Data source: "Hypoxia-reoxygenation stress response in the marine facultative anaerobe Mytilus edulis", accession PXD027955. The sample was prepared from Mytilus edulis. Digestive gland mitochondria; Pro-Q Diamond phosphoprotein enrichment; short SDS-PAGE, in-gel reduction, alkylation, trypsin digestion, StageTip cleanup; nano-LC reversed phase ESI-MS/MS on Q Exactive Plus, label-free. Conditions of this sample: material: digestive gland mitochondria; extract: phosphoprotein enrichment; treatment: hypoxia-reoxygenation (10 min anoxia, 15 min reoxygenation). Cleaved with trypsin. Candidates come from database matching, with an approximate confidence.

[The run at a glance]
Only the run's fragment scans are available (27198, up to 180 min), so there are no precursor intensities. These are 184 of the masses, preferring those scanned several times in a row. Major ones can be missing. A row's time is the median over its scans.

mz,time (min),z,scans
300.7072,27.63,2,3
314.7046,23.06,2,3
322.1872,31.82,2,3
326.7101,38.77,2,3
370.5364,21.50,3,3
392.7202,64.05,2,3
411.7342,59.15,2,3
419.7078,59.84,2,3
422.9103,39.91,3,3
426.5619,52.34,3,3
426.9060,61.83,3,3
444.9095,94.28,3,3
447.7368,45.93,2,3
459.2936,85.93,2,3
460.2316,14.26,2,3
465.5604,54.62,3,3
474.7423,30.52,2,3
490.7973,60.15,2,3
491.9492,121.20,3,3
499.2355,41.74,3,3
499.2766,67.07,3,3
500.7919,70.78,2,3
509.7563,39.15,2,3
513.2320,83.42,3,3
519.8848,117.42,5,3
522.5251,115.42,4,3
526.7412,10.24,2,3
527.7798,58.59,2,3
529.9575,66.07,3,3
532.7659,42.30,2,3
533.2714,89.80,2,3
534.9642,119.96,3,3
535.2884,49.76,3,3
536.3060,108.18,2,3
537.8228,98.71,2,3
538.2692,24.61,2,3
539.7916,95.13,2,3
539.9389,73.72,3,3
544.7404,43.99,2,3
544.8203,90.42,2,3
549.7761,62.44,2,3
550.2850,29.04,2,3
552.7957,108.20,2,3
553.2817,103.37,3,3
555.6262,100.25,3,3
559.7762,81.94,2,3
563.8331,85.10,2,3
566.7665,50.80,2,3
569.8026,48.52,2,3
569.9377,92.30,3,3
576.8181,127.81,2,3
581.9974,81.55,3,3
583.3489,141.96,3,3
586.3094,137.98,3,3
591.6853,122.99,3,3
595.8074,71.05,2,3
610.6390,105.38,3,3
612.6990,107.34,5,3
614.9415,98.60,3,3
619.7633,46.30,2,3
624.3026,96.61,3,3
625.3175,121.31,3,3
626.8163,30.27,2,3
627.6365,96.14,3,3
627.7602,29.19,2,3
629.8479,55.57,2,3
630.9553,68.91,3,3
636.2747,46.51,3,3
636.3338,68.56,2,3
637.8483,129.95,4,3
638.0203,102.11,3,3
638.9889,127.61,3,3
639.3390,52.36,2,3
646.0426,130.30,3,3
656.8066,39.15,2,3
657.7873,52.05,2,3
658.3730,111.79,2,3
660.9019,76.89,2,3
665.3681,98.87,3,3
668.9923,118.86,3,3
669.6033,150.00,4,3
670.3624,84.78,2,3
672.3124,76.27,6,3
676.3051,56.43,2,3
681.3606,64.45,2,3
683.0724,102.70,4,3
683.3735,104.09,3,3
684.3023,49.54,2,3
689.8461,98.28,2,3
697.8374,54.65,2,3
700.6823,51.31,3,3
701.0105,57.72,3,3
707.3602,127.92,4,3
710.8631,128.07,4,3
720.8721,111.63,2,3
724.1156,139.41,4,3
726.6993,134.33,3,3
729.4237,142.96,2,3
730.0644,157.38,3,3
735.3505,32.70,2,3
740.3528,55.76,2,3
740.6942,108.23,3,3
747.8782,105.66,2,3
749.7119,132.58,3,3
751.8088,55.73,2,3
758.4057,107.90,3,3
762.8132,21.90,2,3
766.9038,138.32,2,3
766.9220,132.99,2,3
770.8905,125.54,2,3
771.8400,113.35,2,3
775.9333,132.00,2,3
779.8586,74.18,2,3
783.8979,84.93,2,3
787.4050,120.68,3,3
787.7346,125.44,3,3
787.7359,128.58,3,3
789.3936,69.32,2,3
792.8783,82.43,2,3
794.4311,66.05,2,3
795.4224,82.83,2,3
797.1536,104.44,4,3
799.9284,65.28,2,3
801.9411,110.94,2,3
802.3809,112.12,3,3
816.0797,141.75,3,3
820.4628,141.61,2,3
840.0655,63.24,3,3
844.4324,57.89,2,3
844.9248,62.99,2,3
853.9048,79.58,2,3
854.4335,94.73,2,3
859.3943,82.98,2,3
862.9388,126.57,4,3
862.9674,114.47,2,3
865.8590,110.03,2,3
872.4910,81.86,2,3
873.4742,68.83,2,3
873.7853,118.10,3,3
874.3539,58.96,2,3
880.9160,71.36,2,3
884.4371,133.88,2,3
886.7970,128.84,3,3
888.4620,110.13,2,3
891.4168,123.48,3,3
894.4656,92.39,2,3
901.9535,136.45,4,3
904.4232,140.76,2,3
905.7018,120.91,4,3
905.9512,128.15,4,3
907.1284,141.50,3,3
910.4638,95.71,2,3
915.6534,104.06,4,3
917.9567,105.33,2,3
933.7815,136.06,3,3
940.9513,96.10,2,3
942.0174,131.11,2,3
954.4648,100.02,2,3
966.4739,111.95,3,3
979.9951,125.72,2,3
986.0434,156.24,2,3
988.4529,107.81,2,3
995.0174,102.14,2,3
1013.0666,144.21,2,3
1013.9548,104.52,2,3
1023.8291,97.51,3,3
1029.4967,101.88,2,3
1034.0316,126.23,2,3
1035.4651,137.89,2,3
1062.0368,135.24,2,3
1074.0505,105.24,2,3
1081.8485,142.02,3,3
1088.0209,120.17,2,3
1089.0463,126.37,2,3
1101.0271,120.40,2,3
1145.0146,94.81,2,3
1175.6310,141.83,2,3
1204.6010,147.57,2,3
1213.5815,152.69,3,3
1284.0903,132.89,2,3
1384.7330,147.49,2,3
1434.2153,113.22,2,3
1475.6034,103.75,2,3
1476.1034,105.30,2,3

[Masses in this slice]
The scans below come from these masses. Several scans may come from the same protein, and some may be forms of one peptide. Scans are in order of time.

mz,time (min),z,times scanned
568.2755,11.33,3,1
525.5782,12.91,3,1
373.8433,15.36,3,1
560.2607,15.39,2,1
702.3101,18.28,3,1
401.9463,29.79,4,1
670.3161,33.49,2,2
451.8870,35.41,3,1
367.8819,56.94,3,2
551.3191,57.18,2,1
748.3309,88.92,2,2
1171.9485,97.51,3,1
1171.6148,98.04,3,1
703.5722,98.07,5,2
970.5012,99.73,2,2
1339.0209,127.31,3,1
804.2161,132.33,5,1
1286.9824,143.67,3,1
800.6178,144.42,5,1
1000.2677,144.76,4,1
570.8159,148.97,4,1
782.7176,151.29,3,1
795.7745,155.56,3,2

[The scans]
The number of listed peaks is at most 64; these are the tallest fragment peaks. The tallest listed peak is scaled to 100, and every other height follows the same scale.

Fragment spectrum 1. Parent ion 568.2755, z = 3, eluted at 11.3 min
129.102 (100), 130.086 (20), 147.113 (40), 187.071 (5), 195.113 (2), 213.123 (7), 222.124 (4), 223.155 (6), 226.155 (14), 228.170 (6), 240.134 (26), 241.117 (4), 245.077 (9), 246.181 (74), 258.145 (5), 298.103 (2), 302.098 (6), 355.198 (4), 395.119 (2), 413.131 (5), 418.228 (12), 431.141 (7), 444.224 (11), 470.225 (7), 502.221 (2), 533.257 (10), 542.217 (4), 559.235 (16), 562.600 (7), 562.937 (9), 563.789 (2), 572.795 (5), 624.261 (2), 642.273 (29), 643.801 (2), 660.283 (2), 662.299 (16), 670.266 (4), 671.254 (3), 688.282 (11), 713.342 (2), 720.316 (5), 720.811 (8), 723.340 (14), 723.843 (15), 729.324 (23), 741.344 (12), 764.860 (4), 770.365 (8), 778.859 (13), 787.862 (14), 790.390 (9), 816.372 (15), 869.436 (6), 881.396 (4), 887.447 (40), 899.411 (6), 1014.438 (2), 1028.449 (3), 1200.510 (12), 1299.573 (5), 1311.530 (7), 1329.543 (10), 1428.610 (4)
Candidates:
1. KEGEDEKPKEN(deam)GDVK, 0.99
Matched peaks: y1 at 147.113, y2 at 246.181, y4 at 418.228, y5 at 533.257, y6 at 662.299, y7 at 790.390, y8 at 887.447, y8++ at 444.224, y10++ at 572.795, y13++ at 723.340, y14++ at 787.862, b2 at 258.145, b5 at 559.235, b6 at 688.282, b7 at 816.372, b13++ at 729.324, b14++ at 778.859, y1-H2O at 129.102, y1-NH3 at 130.086, y2-H2O at 228.170, y8-H2O at 869.436, y10-H2O++ at 563.789, b2-H2O at 240.134, b2-NH3 at 241.117, b6-H2O at 670.266, b6-NH3 at 671.254, b13-H2O++ at 720.316, b13-NH3++ at 720.811, a6 at 660.283, prec-NH3+++ at 562.600, internal EG at 187.071, internal KP at 226.155, internal ED at 245.077, internal GED at 302.098, internal EKP at 355.198, internal EGED at 431.141, internal DEKP at 470.225, internal PKEN(deam)GD at 642.273, prec-NH3+++ isotope at 562.937, y13++ isotope at 723.843

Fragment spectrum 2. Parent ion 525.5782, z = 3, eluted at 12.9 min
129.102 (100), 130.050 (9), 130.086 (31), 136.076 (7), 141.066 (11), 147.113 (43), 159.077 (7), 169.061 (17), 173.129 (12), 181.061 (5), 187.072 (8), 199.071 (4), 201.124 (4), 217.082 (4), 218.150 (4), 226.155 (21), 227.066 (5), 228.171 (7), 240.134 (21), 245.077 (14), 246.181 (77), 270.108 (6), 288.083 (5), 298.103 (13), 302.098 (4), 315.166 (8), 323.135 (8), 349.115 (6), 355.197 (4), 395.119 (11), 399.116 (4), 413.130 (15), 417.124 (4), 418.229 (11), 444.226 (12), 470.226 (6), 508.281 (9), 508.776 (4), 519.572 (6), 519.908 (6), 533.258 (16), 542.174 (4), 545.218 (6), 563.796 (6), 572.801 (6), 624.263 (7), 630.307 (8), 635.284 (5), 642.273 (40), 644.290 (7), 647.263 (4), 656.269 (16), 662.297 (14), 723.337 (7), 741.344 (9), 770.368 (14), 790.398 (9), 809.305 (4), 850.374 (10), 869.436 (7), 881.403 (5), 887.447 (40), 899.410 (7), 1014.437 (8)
Against scan 1, this peptide measures about 128.09 Da lighter. Recurring here: that scan's y4, y5, y6, y7, y8, y8++, y10++ and y13++.
Candidates:
1. EGEDEKPKEN(deam)GDVK, 0.99
Matched peaks: y1 at 147.113, y2 at 246.181, y4 at 418.229, y5 at 533.258, y6 at 662.297, y7 at 790.398, y8 at 887.447, y8++ at 444.226, y9++ at 508.281, y10++ at 572.801, y11++ at 630.307, y13++ at 723.337, b2 at 187.072, y1-H2O at 129.102, y1-NH3 at 130.086, y2-H2O at 228.171, y6-H2O at 644.290, y6-NH3++ at 323.135, y8-H2O at 869.436, y10-H2O++ at 563.796, b2-H2O at 169.061, b3-H2O at 298.103, b4-H2O at 413.130, b5-H2O at 542.174, b12-H2O++ at 656.269, a2 at 159.077, prec-H2O+++ at 519.572, prec-NH3+++ at 519.908, internal ED-CO at 217.082, internal KP at 226.155, internal ED-H2O at 227.066, internal ED at 245.077, internal N(deam)GD at 288.083, internal GED at 302.098, internal EKP at 355.197, internal EN(deam)GD at 417.124, internal DEKP at 470.226, internal PKEN(deam)GD at 642.273

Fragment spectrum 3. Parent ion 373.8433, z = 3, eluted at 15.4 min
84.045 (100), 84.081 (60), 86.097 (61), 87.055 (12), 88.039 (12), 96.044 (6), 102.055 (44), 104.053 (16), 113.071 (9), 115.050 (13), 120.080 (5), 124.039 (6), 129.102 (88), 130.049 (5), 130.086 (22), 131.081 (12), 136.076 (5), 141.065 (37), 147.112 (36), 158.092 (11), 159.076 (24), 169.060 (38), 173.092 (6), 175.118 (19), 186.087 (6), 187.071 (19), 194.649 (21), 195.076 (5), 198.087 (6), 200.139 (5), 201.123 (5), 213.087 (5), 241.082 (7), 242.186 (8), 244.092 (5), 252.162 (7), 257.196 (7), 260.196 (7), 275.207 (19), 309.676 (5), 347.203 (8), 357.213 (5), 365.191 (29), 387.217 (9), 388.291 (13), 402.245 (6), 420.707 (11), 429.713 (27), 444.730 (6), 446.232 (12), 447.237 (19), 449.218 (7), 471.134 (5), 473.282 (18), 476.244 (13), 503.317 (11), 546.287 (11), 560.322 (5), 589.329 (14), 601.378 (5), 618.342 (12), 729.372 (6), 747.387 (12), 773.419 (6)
Candidates:
1. EGGEEDDLKK, 0.99
Matched peaks: y1 at 147.112, y2 at 275.207, y3 at 388.291, y3++ at 194.649, y4 at 503.317, y4++ at 252.162, y5 at 618.342, y5++ at 309.676, y6 at 747.387, b2 at 187.071, b3 at 244.092, y1-H2O at 129.102, y1-NH3 at 130.086, y2-H2O at 257.196, y6-H2O at 729.372, y6-H2O++ at 365.191, y7-H2O++ at 429.713, b2-H2O at 169.060, a1 at 102.055, a2 at 159.076, internal DLK at 357.213, immonium E-H2O at 84.045, immonium K-NH3 at 84.081, immonium L/I at 86.097, immonium D at 88.039

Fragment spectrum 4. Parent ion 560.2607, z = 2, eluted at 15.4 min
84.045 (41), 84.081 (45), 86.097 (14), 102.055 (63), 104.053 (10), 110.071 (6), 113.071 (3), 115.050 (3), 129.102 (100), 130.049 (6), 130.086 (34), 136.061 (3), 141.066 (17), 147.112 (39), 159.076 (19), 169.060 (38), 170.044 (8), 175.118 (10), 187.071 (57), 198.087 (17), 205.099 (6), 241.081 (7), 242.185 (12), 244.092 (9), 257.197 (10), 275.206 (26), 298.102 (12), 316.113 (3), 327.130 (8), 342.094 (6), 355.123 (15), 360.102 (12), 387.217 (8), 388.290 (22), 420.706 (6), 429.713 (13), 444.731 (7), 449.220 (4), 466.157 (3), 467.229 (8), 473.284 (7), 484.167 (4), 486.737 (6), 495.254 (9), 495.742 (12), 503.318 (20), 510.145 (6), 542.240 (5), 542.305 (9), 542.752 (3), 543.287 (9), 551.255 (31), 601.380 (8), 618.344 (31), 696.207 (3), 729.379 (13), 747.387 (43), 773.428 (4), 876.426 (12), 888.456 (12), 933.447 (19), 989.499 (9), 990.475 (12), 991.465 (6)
The same neutral mass as scan 3, at another charge and at about the same time. The peaks in common include scan 3's b2, b3, y1, y2, y3, y4, y5 and y6.
Candidates:
1. EGGEEDDLKK, 0.99
Matched peaks: y1 at 147.112, y2 at 275.206, y3 at 388.290, y4 at 503.318, y5 at 618.344, y6 at 747.387, y7 at 876.426, y8 at 933.447, y8++ at 467.229, y9 at 990.475, y9++ at 495.742, b2 at 187.071, b3 at 244.092, y1-H2O at 129.102, y1-NH3 at 130.086, y2-H2O at 257.197, y6-H2O at 729.379, y7-H2O++ at 429.713, y9-H2O++ at 486.737, b2-H2O at 169.060, b4-H2O at 355.123, b5-H2O at 484.167, a1 at 102.055, a2 at 159.076, prec-H2O++ at 551.255, internal GG at 115.050, internal LK at 242.185, internal GEE-H2O at 298.102, internal GEE at 316.113, internal EDD-H2O at 342.094, internal EDD at 360.102, immonium E-H2O at 84.045, immonium K-NH3 at 84.081, immonium L/I at 86.097

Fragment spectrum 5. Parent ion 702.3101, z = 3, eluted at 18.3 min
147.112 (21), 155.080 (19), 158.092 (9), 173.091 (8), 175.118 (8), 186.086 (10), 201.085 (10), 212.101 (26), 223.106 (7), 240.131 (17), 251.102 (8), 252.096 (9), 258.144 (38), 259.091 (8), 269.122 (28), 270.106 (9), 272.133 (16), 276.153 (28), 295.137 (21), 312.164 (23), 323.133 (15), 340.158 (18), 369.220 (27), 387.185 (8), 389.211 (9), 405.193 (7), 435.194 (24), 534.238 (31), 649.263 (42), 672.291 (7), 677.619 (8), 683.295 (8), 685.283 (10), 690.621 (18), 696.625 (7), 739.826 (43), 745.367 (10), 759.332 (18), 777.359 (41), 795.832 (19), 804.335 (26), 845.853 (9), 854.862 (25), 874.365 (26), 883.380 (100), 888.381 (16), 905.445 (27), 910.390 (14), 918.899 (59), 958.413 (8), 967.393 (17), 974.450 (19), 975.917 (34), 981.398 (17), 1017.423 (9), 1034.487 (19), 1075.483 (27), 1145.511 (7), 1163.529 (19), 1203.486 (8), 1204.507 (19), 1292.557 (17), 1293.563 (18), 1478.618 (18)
Candidates:
1. GPNAGTEGEEEEKKDEEEK, 0.99
Matched peaks: y1 at 147.112, y2 at 276.153, y3 at 405.193, y4 at 534.238, y5 at 649.263, y6 at 777.359, y7 at 905.445, y8 at 1034.487, y9 at 1163.529, y10 at 1292.557, y12 at 1478.618, y12++ at 739.826, y13++ at 804.335, y14++ at 854.862, y15++ at 883.380, y16++ at 918.899, y17++ at 975.917, y18+++ at 683.295, b2 at 155.080, b3 at 269.122, b4 at 340.158, y2-H2O at 258.144, y3-H2O at 387.185, y6-H2O at 759.332, y9-H2O at 1145.511, y13-NH3++ at 795.832, y14-H2O++ at 845.853, y15-H2O++ at 874.365, y16-NH3++ at 910.390, y17-NH3++ at 967.393, b3-NH3 at 252.096, b4-NH3 at 323.133, a4 at 312.164, prec-NH3+++ at 696.625, internal NA-CO at 158.092, internal NA at 186.086, internal PN at 212.101, internal EE at 259.091, y10 isotope at 1293.563

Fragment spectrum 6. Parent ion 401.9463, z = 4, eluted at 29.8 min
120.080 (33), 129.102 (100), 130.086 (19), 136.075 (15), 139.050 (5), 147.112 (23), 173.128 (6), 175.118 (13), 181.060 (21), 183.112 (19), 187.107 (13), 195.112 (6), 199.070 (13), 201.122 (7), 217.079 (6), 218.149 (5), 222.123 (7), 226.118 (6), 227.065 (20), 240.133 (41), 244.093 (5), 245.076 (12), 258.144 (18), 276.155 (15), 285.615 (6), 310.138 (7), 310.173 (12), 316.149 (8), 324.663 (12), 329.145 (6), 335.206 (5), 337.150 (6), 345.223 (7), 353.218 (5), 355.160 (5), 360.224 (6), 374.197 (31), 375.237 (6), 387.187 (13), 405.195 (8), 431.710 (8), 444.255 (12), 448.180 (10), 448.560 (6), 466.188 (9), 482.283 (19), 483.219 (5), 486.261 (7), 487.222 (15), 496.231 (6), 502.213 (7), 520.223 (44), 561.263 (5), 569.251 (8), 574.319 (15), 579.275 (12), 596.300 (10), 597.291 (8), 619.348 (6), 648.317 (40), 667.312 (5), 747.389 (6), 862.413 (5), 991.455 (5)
Candidates:
1. EDQKIEDVKDEEK, 0.99
Matched peaks: y1 at 147.112, y2 at 276.155, y3 at 405.195, y4 at 520.223, y5 at 648.317, y5++ at 324.663, y6 at 747.389, y6++ at 374.197, y7 at 862.413, y7++ at 431.710, y8 at 991.455, y8++ at 496.231, b2 at 245.076, y1-H2O at 129.102, y1-NH3 at 130.086, y2-H2O at 258.144, y3-H2O at 387.187, y4-H2O at 502.213, y5-NH3++ at 316.149, y8-H2O++ at 487.222, b2-H2O at 227.065, b4-H2O at 483.219, b5-H2O at 596.300, b5-NH3 at 597.291, a2 at 217.079, internal DQ at 244.093

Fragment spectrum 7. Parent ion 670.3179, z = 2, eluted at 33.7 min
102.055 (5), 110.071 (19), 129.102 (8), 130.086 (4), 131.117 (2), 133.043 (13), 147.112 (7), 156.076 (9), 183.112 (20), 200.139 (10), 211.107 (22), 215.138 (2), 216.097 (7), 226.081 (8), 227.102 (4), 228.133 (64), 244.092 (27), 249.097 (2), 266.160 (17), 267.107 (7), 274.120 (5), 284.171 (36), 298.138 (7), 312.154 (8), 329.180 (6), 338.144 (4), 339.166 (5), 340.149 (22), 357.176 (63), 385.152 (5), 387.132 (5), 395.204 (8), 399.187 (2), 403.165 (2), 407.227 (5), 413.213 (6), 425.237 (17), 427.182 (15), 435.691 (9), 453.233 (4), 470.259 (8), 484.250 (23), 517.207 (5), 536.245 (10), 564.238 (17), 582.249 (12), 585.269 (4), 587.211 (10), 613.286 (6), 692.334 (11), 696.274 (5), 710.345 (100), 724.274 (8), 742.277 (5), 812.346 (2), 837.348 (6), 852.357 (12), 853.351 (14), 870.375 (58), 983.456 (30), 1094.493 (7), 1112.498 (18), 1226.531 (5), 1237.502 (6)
Candidates:
1. LNELC(cam)PEAEHK, 0.99
Matched peaks: y1 at 147.112, y2 at 284.171, y3 at 413.213, y4 at 484.250, y5 at 613.286, y6 at 710.345, y7 at 870.375, y7++ at 435.691, y8 at 983.456, y9 at 1112.498, y10 at 1226.531, b2 at 228.133, b3 at 357.176, b4 at 470.259, y1-H2O at 129.102, y1-NH3 at 130.086, y2-H2O at 266.160, y3-H2O at 395.204, y6-H2O at 692.334, y7-H2O at 852.357, y7-NH3 at 853.351, y7-NH3++ at 427.182, y9-H2O at 1094.493, b2-NH3 at 211.107, b3-H2O at 339.166, b3-NH3 at 340.149, b4-NH3 at 453.233, a2 at 200.139, a3 at 329.180, internal NE-CO at 216.097, internal NE-H2O at 226.081, internal PE at 227.102, internal NE at 244.092, internal EH-H2O at 249.097, internal EH at 267.107, internal LC(cam) at 274.120, internal PEA at 298.138, internal AEH at 338.144, internal ELC(cam)-H2O at 385.152, internal C(cam)PE at 387.132, internal ELC(cam) at 403.165, internal NELC(cam) at 517.207, internal PEAEH at 564.238, immonium E at 102.055, immonium H at 110.071, immonium C(cam) at 133.043

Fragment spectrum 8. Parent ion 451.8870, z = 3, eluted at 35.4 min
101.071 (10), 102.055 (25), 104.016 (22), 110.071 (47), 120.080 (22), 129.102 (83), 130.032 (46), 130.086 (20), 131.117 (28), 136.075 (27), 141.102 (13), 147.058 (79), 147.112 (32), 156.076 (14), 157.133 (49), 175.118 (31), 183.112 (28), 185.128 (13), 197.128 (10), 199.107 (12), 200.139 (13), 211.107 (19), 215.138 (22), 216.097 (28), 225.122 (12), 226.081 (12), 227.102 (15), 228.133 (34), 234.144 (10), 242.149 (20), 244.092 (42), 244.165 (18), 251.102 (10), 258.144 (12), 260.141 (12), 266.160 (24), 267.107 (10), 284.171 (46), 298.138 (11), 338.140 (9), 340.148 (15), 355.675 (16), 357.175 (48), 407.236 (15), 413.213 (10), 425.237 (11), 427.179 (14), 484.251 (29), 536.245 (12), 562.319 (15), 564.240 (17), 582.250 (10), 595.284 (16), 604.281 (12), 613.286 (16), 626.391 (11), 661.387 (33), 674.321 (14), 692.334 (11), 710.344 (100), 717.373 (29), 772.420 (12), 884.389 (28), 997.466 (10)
Against scan 7, the neutral mass is about 14.02 Da heavier. Shared peaks include scan 7's b2, b3, y1, y2, y3, y4, y5 and y6. Shifted by that mass: that scan's y7 to 884.389, y8 to 997.466.
Candidates:
1. LNELC(pam)PEAEHK, 0.90
Matched peaks: y1 at 147.112, y2 at 284.171, y3 at 413.213, y4 at 484.251, y5 at 613.286, y6 at 710.344, y6++ at 355.675, y7 at 884.389, y8 at 997.466, b2 at 228.133, b3 at 357.175, y1-H2O at 129.102, y1-NH3 at 130.086, y2-H2O at 266.160, y5-H2O at 595.284, y6-H2O at 692.334, b2-NH3 at 211.107, b3-NH3 at 340.148, a2 at 200.139, internal PEA at 298.138, internal PEAE at 427.179, internal PEAEH at 564.240, immonium E at 102.055, immonium H at 110.071

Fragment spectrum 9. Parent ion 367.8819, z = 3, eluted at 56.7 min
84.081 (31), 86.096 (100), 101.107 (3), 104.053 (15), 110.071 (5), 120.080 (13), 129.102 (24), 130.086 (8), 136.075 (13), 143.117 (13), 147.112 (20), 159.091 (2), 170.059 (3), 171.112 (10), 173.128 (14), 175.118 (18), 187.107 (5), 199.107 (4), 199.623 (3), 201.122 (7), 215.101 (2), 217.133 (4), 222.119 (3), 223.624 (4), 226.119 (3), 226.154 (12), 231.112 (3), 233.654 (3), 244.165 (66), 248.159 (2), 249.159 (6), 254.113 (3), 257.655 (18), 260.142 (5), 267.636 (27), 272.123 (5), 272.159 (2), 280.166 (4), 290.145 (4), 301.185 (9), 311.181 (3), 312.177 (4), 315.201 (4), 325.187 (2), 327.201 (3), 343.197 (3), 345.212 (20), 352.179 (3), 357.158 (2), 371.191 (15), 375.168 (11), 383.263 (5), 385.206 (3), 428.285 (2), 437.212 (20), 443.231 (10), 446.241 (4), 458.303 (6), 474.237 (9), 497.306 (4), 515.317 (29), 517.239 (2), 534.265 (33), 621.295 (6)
Candidates:
1. MKDVLGITPK, 0.99
Matched peaks: y1 at 147.112, y2 at 244.165, y3 at 345.212, y5 at 515.317, b2 at 260.142, b3 at 375.168, b4 at 474.237, y1-H2O at 129.102, y1-NH3 at 130.086, y2-H2O at 226.154, y3-H2O at 327.201, y5-H2O at 497.306, y5-H2O++ at 249.159, b3-H2O at 357.158, a4 at 446.241, internal LG-CO at 143.117, internal LG at 171.112, internal DV-CO at 187.107, internal TP at 199.107, internal DV at 215.101, internal GIT at 272.159, internal KDV at 343.197, internal VLGI at 383.263, internal DVLG at 385.206, immonium K-NH3 at 84.081, immonium L/I at 86.096, immonium K at 101.107, immonium M at 104.053

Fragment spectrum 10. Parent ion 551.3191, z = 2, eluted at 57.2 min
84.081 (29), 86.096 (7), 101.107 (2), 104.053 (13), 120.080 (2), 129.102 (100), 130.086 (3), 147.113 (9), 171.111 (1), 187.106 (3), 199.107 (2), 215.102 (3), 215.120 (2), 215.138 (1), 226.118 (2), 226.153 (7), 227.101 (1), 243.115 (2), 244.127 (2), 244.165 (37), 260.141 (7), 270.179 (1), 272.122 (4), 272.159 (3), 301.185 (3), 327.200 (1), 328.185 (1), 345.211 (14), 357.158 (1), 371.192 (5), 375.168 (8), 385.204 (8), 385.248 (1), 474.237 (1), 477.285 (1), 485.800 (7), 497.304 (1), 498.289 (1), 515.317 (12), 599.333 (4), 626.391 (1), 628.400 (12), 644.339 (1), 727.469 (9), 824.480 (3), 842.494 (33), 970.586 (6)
The same neutral mass as scan 9, at another charge. Recurring here: that scan's b2, b3, b4, y1, y2, y3 and y5.
Candidates:
1. MKDVLGITPK, 0.99
Matched peaks: y1 at 147.113, y2 at 244.165, y3 at 345.211, y5 at 515.317, y6 at 628.400, y7 at 727.469, y8 at 842.494, y9 at 970.586, y9++ at 485.800, b2 at 260.141, b3 at 375.168, b4 at 474.237, b6 at 644.339, y1-H2O at 129.102, y1-NH3 at 130.086, y2-H2O at 226.153, y3-H2O at 327.200, y3-NH3 at 328.185, y5-H2O at 497.304, y5-NH3 at 498.289, y8-H2O at 824.480, y9-NH3++ at 477.285, b2-NH3 at 243.115, b3-H2O at 357.158, internal LG at 171.111, internal DV-CO at 187.106, internal TP at 199.107, internal DV at 215.102, internal IT at 215.138, internal KD at 244.127, internal VLG at 270.179, internal GIT at 272.159, internal DVLG at 385.204, immonium K-NH3 at 84.081, immonium L/I at 86.096, immonium K at 101.107, immonium M at 104.053

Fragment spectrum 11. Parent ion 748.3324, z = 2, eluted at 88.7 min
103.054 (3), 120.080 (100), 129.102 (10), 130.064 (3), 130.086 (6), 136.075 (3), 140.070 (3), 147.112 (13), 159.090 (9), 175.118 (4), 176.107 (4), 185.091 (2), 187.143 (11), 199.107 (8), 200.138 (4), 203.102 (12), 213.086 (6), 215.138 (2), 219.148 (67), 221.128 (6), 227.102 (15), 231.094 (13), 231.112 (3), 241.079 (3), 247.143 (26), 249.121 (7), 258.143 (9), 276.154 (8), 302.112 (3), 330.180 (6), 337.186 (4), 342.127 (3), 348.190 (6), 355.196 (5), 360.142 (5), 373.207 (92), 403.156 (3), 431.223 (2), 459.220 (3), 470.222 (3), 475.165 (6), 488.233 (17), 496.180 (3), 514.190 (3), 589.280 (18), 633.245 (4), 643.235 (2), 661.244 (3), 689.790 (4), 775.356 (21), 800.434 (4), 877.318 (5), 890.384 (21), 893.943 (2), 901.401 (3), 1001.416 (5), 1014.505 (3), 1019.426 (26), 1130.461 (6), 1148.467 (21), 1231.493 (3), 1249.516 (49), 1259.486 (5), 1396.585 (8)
Candidates:
1. VFTEEDWTDPEK, 0.99
Matched peaks: y1 at 147.112, y2 at 276.154, y3 at 373.207, y4 at 488.233, y5 at 589.280, y6 at 775.356, y7 at 890.384, y8 at 1019.426, y9 at 1148.467, y10 at 1249.516, y11 at 1396.585, b2 at 247.143, b3 at 348.190, y1-H2O at 129.102, y1-NH3 at 130.086, y2-H2O at 258.143, y3-H2O at 355.196, y4-H2O at 470.222, y8-H2O at 1001.416, y9-H2O at 1130.461, y11-H2O++ at 689.790, b3-H2O at 330.180, b4-H2O at 459.220, a2 at 219.148, internal DP-CO at 185.091, internal PE-CO at 199.107, internal TE-CO at 203.102, internal DP at 213.086, internal FT-CO at 221.128, internal PE at 227.102, internal TE at 231.094, internal FT-H2O at 231.112, internal FT at 249.121, internal DW at 302.112, internal DPE at 342.127, internal DWT at 403.156, internal TEED at 475.165, immonium F at 120.080, immonium W at 159.090

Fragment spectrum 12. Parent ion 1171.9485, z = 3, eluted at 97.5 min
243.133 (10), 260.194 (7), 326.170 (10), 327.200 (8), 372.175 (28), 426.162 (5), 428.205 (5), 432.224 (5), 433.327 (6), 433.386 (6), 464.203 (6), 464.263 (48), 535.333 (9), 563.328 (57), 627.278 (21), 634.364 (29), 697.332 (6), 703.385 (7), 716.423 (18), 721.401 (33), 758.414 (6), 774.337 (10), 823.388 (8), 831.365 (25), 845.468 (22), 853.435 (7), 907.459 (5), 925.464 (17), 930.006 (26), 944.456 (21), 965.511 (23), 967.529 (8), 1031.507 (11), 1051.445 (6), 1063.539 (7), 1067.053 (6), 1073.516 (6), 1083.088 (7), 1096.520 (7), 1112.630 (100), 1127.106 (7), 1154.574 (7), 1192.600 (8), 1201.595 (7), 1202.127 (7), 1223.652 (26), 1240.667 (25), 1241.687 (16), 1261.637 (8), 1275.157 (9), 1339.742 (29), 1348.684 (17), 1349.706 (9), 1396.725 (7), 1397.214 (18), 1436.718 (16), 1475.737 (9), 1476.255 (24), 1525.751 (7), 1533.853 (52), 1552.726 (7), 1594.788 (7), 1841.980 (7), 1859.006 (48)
Candidates:
1. NVIHVASPFPAQSPKDEN(deam)EIVQPAVEGTQAVLK, 0.55
2. NVIHVASPFPAQ(deam)SPKDENEIVQPAVEGTQAVLK, 0.25
These differ only in where the modification sits.
Matched peaks (first sequence): y2 at 260.194, y7 at 716.423, y8 at 845.468, y11 at 1112.630, y12 at 1240.667, y13 at 1339.742, y21++ at 1127.106, y24++ at 1275.157, y26++ at 1397.214, y28++ at 1476.255, b3 at 327.200, b4 at 464.263, b5 at 563.328, b6 at 634.364, b7 at 721.401, b9 at 965.511, b13 at 1348.684, b19++ at 1031.507, b22++ at 1201.595, y12-NH3 at 1223.652, b7-H2O at 703.385, b22-H2O++ at 1192.600, a5 at 535.333, internal EI at 243.133

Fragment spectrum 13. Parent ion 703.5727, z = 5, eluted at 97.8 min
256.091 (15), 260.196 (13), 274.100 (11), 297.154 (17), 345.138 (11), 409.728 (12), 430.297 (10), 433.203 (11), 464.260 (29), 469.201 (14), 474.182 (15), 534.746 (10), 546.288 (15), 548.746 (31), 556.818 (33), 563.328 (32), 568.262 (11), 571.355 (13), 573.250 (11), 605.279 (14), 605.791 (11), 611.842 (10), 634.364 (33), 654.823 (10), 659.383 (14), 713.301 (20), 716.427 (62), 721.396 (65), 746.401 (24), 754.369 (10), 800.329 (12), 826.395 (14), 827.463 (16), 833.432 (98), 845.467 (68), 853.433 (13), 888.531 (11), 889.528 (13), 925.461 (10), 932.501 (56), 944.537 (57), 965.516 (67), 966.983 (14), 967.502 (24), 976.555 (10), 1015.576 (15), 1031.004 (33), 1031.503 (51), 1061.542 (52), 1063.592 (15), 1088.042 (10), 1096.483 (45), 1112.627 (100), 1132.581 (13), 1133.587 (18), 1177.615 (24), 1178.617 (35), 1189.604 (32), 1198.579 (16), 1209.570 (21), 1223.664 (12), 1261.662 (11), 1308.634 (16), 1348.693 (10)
Candidates:
1. NVIHVASPFPAQSPKDEN(deam)EIVQPAVEGTQAVLK, 0.55
2. NVIHVASPFPAQSPKDENEIVQPAVEGTQAVLK picked at isotope +1, 0.35
A deamidated peptide is hard to tell from a heavier isotope of the unmodified one.
Matched peaks (first sequence): y2 at 260.196, y4 at 430.297, y7 at 716.427, y8 at 845.467, y9 at 944.537, y10 at 1015.576, y11 at 1112.627, y11++ at 556.818, b4 at 464.260, b5 at 563.328, b6 at 634.364, b7 at 721.396, b8++ at 409.728, b9 at 965.516, b12 at 1261.662, b13 at 1348.693, b20++ at 1088.042, y8-H2O at 827.463, y12-NH3 at 1223.664, y12-H2O++ at 611.842, internal PAQ at 297.154

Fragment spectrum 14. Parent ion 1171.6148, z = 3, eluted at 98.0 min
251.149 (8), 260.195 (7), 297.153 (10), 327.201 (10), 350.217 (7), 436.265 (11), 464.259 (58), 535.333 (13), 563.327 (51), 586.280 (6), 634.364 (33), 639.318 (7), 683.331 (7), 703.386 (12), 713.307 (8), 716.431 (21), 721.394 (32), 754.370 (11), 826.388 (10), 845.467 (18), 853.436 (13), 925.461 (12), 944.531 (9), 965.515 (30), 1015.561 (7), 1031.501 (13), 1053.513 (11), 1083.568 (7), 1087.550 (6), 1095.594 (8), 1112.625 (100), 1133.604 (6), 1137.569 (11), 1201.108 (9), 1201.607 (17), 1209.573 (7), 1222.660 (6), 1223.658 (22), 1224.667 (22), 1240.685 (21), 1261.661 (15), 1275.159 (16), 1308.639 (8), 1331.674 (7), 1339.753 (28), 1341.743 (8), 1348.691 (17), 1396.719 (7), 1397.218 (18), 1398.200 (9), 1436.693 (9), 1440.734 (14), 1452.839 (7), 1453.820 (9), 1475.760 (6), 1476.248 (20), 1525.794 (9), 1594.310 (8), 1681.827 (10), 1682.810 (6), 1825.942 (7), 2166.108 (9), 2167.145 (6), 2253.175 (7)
Candidates:
1. NVIHVASPFPAQSPKDENEIVQPAVEGTQAVLK, 0.99
Matched peaks: y2 at 260.195, y7 at 716.431, y8 at 845.467, y9 at 944.531, y11 at 1112.625, y12 at 1240.685, y13 at 1339.753, y14 at 1452.839, y26++ at 1396.719, y28++ at 1475.760, b3 at 327.201, b4 at 464.259, b5 at 563.327, b6 at 634.364, b7 at 721.394, b9 at 965.515, b11 at 1133.604, b12 at 1261.661, b13 at 1348.691, b20++ at 1087.550, b22++ at 1201.108, y11-NH3 at 1095.594, y12-NH3 at 1223.658, b7-H2O at 703.386, b13-NH3 at 1331.674, a4 at 436.265, a5 at 535.333, internal IH at 251.149, internal PAQ at 297.153, internal VIH at 350.217, internal PKDENE at 713.307, b22++ isotope at 1201.607, y12-NH3 isotope at 1224.667, y26++ isotope at 1397.218

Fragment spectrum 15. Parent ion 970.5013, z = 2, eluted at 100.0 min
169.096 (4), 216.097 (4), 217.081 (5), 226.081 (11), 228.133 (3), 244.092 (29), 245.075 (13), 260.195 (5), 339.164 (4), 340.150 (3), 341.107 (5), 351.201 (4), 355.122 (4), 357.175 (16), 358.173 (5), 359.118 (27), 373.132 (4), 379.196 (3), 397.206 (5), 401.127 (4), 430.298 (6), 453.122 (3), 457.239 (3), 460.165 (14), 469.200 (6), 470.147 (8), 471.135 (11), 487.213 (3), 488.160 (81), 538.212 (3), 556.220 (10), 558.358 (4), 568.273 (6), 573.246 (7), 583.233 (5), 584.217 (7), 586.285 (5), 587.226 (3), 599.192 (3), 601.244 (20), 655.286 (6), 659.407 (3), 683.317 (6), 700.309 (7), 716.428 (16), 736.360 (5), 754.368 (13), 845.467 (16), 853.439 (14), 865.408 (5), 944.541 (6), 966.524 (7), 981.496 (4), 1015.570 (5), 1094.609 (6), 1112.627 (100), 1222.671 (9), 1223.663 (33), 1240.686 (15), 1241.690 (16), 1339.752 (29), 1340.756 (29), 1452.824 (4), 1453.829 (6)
Compared with scan 14, this peptide measures about 1572.83 Da lighter. Recurring here: that scan's y2, y7, y8, y9, y11, y12, y13 and y14.
Candidates:
1. DENEIVQPAVEGTQAVLK, 0.99
Matched peaks: y2 at 260.195, y4 at 430.298, y5 at 558.358, y6 at 659.407, y7 at 716.428, y8 at 845.467, y9 at 944.541, y10 at 1015.570, y11 at 1112.627, y12 at 1240.686, y13 at 1339.752, y14 at 1452.824, b2 at 245.075, b3 at 359.118, b4 at 488.160, b5 at 601.244, b6 at 700.309, y11-H2O at 1094.609, y12-H2O at 1222.671, y12-NH3 at 1223.663, b3-H2O at 341.107, b4-H2O at 470.147, b4-NH3 at 471.135, b5-H2O at 583.233, b5-NH3 at 584.217, a2 at 217.081, a4 at 460.165, a5 at 573.246, internal PA at 169.096, internal EN-CO at 216.097, internal EN-H2O at 226.081, internal VQ at 228.133, internal EN at 244.092, internal NEI-H2O at 339.164, internal ENE-H2O at 355.122, internal NEI at 357.175, internal GTQA at 358.173, internal ENE at 373.132, internal PAVE at 397.206, y12 isotope at 1241.690, y13 isotope at 1340.756, y14 isotope at 1453.829

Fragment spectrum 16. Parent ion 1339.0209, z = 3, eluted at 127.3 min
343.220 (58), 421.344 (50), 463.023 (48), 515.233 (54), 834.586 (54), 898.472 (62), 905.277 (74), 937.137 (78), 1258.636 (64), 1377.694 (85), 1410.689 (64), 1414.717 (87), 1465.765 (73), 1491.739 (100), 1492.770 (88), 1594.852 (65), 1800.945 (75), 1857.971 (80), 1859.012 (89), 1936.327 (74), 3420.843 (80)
Candidates:
1. ELPDEDKIELAVINPAYVM(ox)GPVINGSQC(cam)TSLEIVKR picked at isotope +1, 0.50
2. ELPDEDKIELAVIN(deam)PAYVM(ox)GPVINGSQC(cam)TSLEIVKR, 0.05
A deamidated peptide is hard to tell from a heavier isotope of the unmodified one.
Matched peaks (first sequence): y12 at 1377.694, y13 at 1491.739, y16 at 1800.945, y17 at 1857.971, b13 at 1465.765

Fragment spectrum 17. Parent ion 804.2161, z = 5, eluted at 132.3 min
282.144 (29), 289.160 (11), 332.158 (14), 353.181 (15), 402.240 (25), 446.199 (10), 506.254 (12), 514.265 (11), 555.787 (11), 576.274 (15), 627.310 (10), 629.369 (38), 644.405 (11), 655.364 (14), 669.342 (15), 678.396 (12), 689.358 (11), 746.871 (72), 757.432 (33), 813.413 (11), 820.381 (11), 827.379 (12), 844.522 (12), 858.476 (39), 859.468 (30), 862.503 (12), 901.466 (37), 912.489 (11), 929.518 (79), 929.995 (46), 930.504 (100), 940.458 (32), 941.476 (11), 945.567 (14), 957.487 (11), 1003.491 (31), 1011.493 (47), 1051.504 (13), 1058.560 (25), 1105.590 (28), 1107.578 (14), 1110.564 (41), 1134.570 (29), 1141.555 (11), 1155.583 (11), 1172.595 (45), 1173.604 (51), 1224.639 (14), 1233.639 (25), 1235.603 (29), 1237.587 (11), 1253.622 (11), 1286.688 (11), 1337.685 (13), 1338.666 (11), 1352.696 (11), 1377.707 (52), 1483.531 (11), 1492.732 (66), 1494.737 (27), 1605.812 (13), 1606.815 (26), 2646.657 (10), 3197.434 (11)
Candidates:
1. ELPDEDKIELAVINPAYVM(ox)GPVIN(deam)GSQC(cam)TSLEIVKR picked at isotope +2, 0.90
Matched peaks: y5 at 644.405, y7 at 844.522, y8 at 945.567, y9 at 1105.590, y10 at 1233.639, y12 at 1377.707, y12++ at 689.358, y13 at 1492.732, y13++ at 746.871, y14 at 1605.812, y16++ at 901.466, y17++ at 929.995, y18++ at 1003.491, y18+++ at 669.342, y20++ at 1134.570, b7 at 827.379, b8 at 940.458, b11 at 1253.622, b11++ at 627.310, b12 at 1352.696, b9-H2O at 1051.504, b11-H2O at 1235.603, internal PAY at 332.158, internal NPAY at 446.199, y17++ isotope at 930.504, y14 isotope at 1606.815

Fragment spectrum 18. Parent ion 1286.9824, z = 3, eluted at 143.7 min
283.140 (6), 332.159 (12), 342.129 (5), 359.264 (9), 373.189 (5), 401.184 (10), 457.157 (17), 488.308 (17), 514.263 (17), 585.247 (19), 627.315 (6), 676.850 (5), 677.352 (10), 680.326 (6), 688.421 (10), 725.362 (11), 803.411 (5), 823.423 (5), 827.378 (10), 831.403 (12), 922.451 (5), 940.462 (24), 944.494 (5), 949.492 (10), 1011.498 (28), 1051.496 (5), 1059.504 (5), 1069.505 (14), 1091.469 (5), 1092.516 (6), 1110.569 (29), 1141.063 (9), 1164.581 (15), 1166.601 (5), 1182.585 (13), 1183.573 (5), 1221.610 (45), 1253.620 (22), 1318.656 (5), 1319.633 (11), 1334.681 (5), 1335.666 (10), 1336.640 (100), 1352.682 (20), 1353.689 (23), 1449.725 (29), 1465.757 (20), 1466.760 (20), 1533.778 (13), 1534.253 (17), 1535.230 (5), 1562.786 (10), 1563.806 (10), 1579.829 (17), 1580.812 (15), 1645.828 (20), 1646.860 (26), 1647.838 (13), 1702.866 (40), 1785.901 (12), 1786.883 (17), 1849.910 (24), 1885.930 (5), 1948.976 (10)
Candidates:
1. ELPDEDKIELAVINPAYVM(ox)GPVIN(deam)GSQC(cam)TSLEIVK, 0.98
Matched peaks: y3 at 359.264, y4 at 488.308, y6 at 688.421, y8 at 949.492, y10 at 1164.581, y11 at 1221.610, y12 at 1336.640, y13 at 1449.725, y13++ at 725.362, y15 at 1645.828, y15++ at 823.423, y16 at 1702.866, y17 at 1849.910, y18 at 1948.976, y29++ at 1580.812, b7 at 827.378, b8 at 940.462, b9 at 1069.505, b10 at 1182.585, b11 at 1253.620, b11++ at 627.315, b12 at 1352.682, b12++ at 676.850, b13 at 1465.757, b14 at 1579.829, y17-CH4SO at 1785.901, b8-H2O at 922.451, b9-H2O at 1051.496, b12-H2O at 1334.681, b12-NH3 at 1335.666, b14-NH3 at 1562.786, internal NPA at 283.140, internal PAY at 332.159, internal PDE at 342.129, internal VM(ox)GP at 401.184, internal PDED at 457.157, internal PDEDK at 585.247, b12 isotope at 1353.689, b13 isotope at 1466.760

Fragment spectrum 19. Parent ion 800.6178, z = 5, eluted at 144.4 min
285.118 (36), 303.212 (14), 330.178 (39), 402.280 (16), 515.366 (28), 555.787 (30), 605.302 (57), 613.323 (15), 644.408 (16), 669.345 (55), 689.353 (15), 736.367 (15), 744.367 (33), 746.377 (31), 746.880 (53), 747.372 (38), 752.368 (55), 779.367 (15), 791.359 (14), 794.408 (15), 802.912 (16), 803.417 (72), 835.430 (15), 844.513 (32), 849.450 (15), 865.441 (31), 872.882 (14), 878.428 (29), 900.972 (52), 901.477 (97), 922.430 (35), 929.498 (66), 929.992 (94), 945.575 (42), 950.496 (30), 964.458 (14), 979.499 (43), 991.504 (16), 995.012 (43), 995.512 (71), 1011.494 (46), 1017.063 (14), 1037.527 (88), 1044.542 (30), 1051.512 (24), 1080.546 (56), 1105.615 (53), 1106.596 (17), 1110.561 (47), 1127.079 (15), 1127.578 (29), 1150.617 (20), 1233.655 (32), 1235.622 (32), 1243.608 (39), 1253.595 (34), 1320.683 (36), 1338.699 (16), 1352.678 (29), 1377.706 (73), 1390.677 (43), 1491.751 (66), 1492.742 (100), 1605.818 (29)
Candidates:
1. ELPDEDKIELAVINPAYVMGPVINGSQC(cam)TSLEIVKR picked at isotope +1, 0.75
2. ELPDEDKIELAVIN(deam)PAYVMGPVINGSQC(cam)TSLEIVKR, 0.10
A deamidated peptide is hard to tell from a heavier isotope of the unmodified one.
Matched peaks (first sequence): y2 at 303.212, y3 at 402.280, y4 at 515.366, y5 at 644.408, y7 at 844.513, y8 at 945.575, y9 at 1105.615, y10 at 1233.655, y11 at 1320.683, y12 at 1377.706, y12++ at 689.353, y13 at 1491.751, y13++ at 746.377, y14++ at 802.912, y16++ at 900.972, y17++ at 929.498, y18++ at 995.012, y19++ at 1044.542, b11 at 1253.595, b12 at 1352.678, y14-NH3++ at 794.408, b8-H2O at 922.430, b9-H2O at 1051.512, b11-H2O at 1235.622, b16-H2O++ at 865.441, y13++ isotope at 746.880, y14++ isotope at 803.417, y16++ isotope at 901.477, y17++ isotope at 929.992, y18++ isotope at 995.512, y13 isotope at 1492.742

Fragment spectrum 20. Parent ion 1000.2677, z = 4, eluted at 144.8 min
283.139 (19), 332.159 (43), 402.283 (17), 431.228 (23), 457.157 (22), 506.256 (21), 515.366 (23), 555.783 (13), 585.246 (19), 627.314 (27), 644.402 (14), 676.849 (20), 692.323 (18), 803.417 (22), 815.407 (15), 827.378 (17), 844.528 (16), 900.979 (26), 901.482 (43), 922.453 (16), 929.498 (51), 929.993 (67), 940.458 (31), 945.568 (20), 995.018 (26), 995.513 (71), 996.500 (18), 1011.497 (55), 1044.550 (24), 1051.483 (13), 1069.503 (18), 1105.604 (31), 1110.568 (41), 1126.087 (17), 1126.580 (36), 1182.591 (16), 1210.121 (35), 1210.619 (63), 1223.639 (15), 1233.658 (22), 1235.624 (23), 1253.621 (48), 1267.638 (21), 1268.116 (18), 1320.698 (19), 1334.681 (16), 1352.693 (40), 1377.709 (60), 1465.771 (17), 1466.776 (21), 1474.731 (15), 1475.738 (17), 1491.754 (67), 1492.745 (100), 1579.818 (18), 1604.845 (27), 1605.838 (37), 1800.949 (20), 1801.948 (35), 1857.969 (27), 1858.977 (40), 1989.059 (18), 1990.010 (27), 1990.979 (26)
Relative to scan 18, this peptide measures about 139.12 Da heavier. Recurring here: scan 18's b9, b10, b11, b11++, b12, b12++, b13 and b14. Moved by the same mass: that scan's y17 to 1989.059 (y18 here).
Candidates:
1. ELPDEDKIELAVINPAYVMGPVINGSQC(cam)TSLEIVKR, 0.99
Matched peaks: y3 at 402.283, y4 at 515.366, y5 at 644.402, y7 at 844.528, y8 at 945.568, y9 at 1105.604, y10 at 1233.658, y11 at 1320.698, y12 at 1377.709, y13 at 1491.754, y14 at 1604.845, y16 at 1800.949, y16++ at 900.979, y17 at 1857.969, y17++ at 929.498, y18 at 1989.059, y18++ at 995.018, y19++ at 1044.550, y20++ at 1126.087, y22++ at 1210.121, b7 at 827.378, b8 at 940.458, b9 at 1069.503, b10 at 1182.591, b11 at 1253.621, b11++ at 627.314, b12 at 1352.693, b12++ at 676.849, b13 at 1465.771, b14 at 1579.818, y13-NH3 at 1474.731, b8-H2O at 922.453, b9-H2O at 1051.483, b11-H2O at 1235.624, b12-H2O at 1334.681, b18-H2O++ at 996.500, internal NPA at 283.139, internal PAY at 332.159, internal PAYV at 431.228, internal PDED at 457.157, y16++ isotope at 901.482, y17++ isotope at 929.993, y20++ isotope at 1126.580, y22++ isotope at 1210.619, b13 isotope at 1466.776, y13-NH3 isotope at 1475.738, y13 isotope at 1492.745, y14 isotope at 1605.838, y16 isotope at 1801.948, y17 isotope at 1858.977

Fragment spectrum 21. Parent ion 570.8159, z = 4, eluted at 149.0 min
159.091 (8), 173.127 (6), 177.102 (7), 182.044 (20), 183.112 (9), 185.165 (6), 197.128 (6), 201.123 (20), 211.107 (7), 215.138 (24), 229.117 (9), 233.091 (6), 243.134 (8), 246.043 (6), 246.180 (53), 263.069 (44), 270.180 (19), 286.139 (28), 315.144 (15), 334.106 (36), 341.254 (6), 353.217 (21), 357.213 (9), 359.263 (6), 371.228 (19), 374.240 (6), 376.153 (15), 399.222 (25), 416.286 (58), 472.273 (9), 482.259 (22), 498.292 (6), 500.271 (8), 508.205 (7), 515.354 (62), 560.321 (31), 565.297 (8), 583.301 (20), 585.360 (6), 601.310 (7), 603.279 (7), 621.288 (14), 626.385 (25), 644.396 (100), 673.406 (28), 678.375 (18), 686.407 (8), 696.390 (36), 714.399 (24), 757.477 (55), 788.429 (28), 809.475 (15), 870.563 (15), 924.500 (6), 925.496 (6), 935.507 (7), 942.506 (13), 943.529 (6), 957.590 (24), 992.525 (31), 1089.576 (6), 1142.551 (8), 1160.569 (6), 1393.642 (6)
Candidates:
1. EIKETLIDM(ox)AYSLIEVGLVK, 0.99
Matched peaks: y2 at 246.180, y3 at 359.263, y4 at 416.286, y5 at 515.354, y6 at 644.396, y7 at 757.477, y8 at 870.563, y9 at 957.590, b2 at 243.134, b3 at 371.228, b4 at 500.271, b5 at 601.310, b6 at 714.399, b8 at 942.506, b10 at 1160.569, y3-H2O at 341.254, y6-H2O at 626.385, b3-H2O at 353.217, b4-H2O at 482.259, b5-H2O at 583.301, b6-H2O at 696.390, b7-H2O at 809.475, b8-H2O at 924.500, b8-NH3 at 925.496, b12-NH3 at 1393.642, a2 at 215.138, a4 at 472.273, a6 at 686.407, internal SL-CO at 173.127, internal SL-H2O at 183.112, internal SL at 201.123, internal ID at 229.117, internal DM(ox) at 263.069, internal VGL at 270.180, internal EVG at 286.139, internal DM(ox)A at 334.106, internal IDM(ox) at 376.153, internal IEVG at 399.222

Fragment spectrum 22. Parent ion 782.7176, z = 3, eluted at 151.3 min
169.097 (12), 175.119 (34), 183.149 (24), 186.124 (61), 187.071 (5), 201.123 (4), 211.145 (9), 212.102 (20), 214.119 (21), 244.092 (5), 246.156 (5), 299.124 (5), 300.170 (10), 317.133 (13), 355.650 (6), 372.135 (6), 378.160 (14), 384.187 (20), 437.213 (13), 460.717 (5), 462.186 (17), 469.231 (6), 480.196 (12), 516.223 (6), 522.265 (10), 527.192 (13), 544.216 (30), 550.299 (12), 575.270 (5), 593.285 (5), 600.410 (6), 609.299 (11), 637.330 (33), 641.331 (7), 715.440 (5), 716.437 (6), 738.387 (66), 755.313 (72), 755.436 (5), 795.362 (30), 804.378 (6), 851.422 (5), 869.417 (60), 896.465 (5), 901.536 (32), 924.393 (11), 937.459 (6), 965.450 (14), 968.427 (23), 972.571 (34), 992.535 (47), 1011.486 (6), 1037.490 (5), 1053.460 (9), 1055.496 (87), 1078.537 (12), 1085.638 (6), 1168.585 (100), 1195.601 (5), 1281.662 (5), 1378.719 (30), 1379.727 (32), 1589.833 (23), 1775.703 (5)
Candidates:
1. NVPTANC(cam)PNPILWMTSLFDR, 0.99
Matched peaks: y1 at 175.119, y3 at 437.213, y4 at 550.299, y5 at 637.330, y6 at 738.387, y7 at 869.417, y8 at 1055.496, y9 at 1168.585, y10 at 1281.662, y10++ at 641.331, y11 at 1378.719, y13 at 1589.833, b2 at 214.119, b9 at 968.427, y8-H2O at 1037.490, a2 at 186.124, internal PI-CO at 183.149, internal SL at 201.123, internal PI at 211.145, internal PN at 212.102, internal LW at 300.170, internal NC(cam)P at 372.135, internal PTAN at 384.187, internal PTANC(cam) at 544.216, y11 isotope at 1379.727

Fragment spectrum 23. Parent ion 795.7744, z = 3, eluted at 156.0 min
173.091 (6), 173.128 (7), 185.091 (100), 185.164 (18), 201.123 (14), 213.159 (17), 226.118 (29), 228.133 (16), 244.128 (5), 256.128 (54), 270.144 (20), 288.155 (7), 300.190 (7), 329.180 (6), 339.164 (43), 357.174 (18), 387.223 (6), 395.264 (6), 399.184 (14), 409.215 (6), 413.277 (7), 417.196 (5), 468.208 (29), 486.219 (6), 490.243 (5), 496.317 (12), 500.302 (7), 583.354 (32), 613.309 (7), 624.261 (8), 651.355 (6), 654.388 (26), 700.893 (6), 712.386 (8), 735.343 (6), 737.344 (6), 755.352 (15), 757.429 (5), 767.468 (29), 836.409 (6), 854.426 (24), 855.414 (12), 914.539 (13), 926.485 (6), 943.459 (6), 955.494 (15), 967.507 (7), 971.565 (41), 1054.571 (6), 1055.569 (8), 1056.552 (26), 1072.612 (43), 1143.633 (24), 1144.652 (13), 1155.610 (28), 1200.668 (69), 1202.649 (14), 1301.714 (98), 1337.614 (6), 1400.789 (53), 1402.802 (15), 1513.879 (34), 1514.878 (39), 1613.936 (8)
Candidates:
1. (ac)-AAATESSLVLVTGATGFIASHIVK, 0.99
Matched peaks: y4 at 496.317, y5 at 583.354, y6 at 654.388, y7 at 767.468, y8 at 914.539, y9 at 971.565, y10 at 1072.612, y11 at 1143.633, y12 at 1200.668, y13 at 1301.714, y13++ at 651.355, y14 at 1400.789, y14++ at 700.893, y15 at 1513.879, y15++ at 757.429, b2 at 185.091, b3 at 256.128, b4 at 357.174, b5 at 486.219, y10-NH3 at 1055.569, b4-H2O at 339.164, b5-H2O at 468.208, b8-H2O at 755.352, b9-H2O at 854.426, b10-H2O at 967.507, a3 at 228.133, a4 at 329.180, internal AT at 173.091, internal SL-CO at 173.128, internal LV-CO at 185.164, internal SL at 201.123, internal LV at 213.159, internal AAT-H2O at 226.118, internal AAT at 244.128, internal SSL-H2O at 270.144, internal SSL at 288.155, internal SLV at 300.190, internal SSLV at 387.223, internal IASH at 409.215, internal SLVL at 413.277, internal ESSL at 417.196, y15 isotope at 1514.878

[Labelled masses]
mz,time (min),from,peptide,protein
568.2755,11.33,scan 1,KEGEDEKPKEN(deam)GDVK,NAD-dependent epimerase/dehydratase domain-containing protein (A0A8S3SEA7)
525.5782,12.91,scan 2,EGEDEKPKEN(deam)GDVK,NAD-dependent epimerase/dehydratase domain-containing protein (A0A8S3SEA7)
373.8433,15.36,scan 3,EGGEEDDLKK,NAD-dependent epimerase/dehydratase domain-containing protein (A0A8S3SEA7)
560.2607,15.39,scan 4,EGGEEDDLKK,NAD-dependent epimerase/dehydratase domain-containing protein (A0A8S3SEA7)
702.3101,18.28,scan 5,GPNAGTEGEEEEKKDEEEK,NAD-dependent epimerase/dehydratase domain-containing protein (A0A8S3SEA7)
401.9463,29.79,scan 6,EDQKIEDVKDEEK,NAD-dependent epimerase/dehydratase domain-containing protein (A0A8S3SEA7)
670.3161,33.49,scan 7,LNELC(cam)PEAEHK,NAD-dependent epimerase/dehydratase domain-containing protein (A0A8S3SEA7)
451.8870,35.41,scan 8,LNELC(pam)PEAEHK,NAD-dependent epimerase/dehydratase domain-containing protein (A0A8S3SEA7)
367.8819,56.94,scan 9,MKDVLGITPK,NAD-dependent epimerase/dehydratase domain-containing protein (A0A8S3SEA7)
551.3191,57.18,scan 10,MKDVLGITPK,NAD-dependent epimerase/dehydratase domain-containing protein (A0A8S3SEA7)
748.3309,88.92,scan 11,VFTEEDWTDPEK,NAD-dependent epimerase/dehydratase domain-containing protein (A0A8S3SEA7)
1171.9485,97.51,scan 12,NVIHVASPFPAQSPKDEN(deam)EIVQPAVEGTQAVLK (uncertain),"NAD-dependent epimerase/dehydratase domain-containing protein (A0A8S3SEA7), if the peptide is right"
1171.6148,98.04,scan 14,NVIHVASPFPAQSPKDENEIVQPAVEGTQAVLK,NAD-dependent epimerase/dehydratase domain-containing protein (A0A8S3SEA7)
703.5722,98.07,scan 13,NVIHVASPFPAQSPKDEN(deam)EIVQPAVEGTQAVLK (uncertain),NAD-dependent epimerase/dehydratase domain-containing protein (A0A8S3SEA7)
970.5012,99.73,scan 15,DENEIVQPAVEGTQAVLK,NAD-dependent epimerase/dehydratase domain-containing protein (A0A8S3SEA7)
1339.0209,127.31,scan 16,ELPDEDKIELAVINPAYVM(ox)GPVINGSQC(cam)TSLEIVKR picked at isotope +1 (uncertain),"NAD-dependent epimerase/dehydratase domain-containing protein (A0A8S3SEA7), if the peptide is right"
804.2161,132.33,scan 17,ELPDEDKIELAVINPAYVM(ox)GPVIN(deam)GSQC(cam)TSLEIVKR picked at isotope +2,NAD-dependent epimerase/dehydratase domain-containing protein (A0A8S3SEA7)
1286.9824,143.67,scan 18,ELPDEDKIELAVINPAYVM(ox)GPVIN(deam)GSQC(cam)TSLEIVK,NAD-dependent epimerase/dehydratase domain-containing protein (A0A8S3SEA7)
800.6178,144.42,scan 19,ELPDEDKIELAVINPAYVMGPVINGSQC(cam)TSLEIVKR picked at isotope +1 (uncertain),NAD-dependent epimerase/dehydratase domain-containing protein (A0A8S3SEA7)
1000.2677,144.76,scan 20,ELPDEDKIELAVINPAYVMGPVINGSQC(cam)TSLEIVKR,NAD-dependent epimerase/dehydratase domain-containing protein (A0A8S3SEA7)
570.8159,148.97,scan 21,EIKETLIDM(ox)AYSLIEVGLVK,NAD-dependent epimerase/dehydratase domain-containing protein (A0A8S3SEA7)
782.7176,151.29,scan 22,NVPTANC(cam)PNPILWMTSLFDR,NAD-dependent epimerase/dehydratase domain-containing protein (A0A8S3SEA7)
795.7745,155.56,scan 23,(ac)-AAATESSLVLVTGATGFIASHIVK,NAD-dependent epimerase/dehydratase domain-containing protein (A0A8S3SEA7)

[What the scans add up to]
- Scans 1, 2, 3, 4, 5, 6, 7, 8, 9, 10, 11, 13, 14, 15, 17, 18, 19, 20, 21, 22 and 23: 15 peptides of NAD-dependent epimerase/dehydratase domain-containing protein (MEDL_32712, A0A8S3SEA7). These scans cover residues 2-25, 50-60, 83-115, 149-160, 181-216, 282-301, 321-350, 357-400 and 405-417 of its 450 residues. Scans 12 and 16 may belong here too.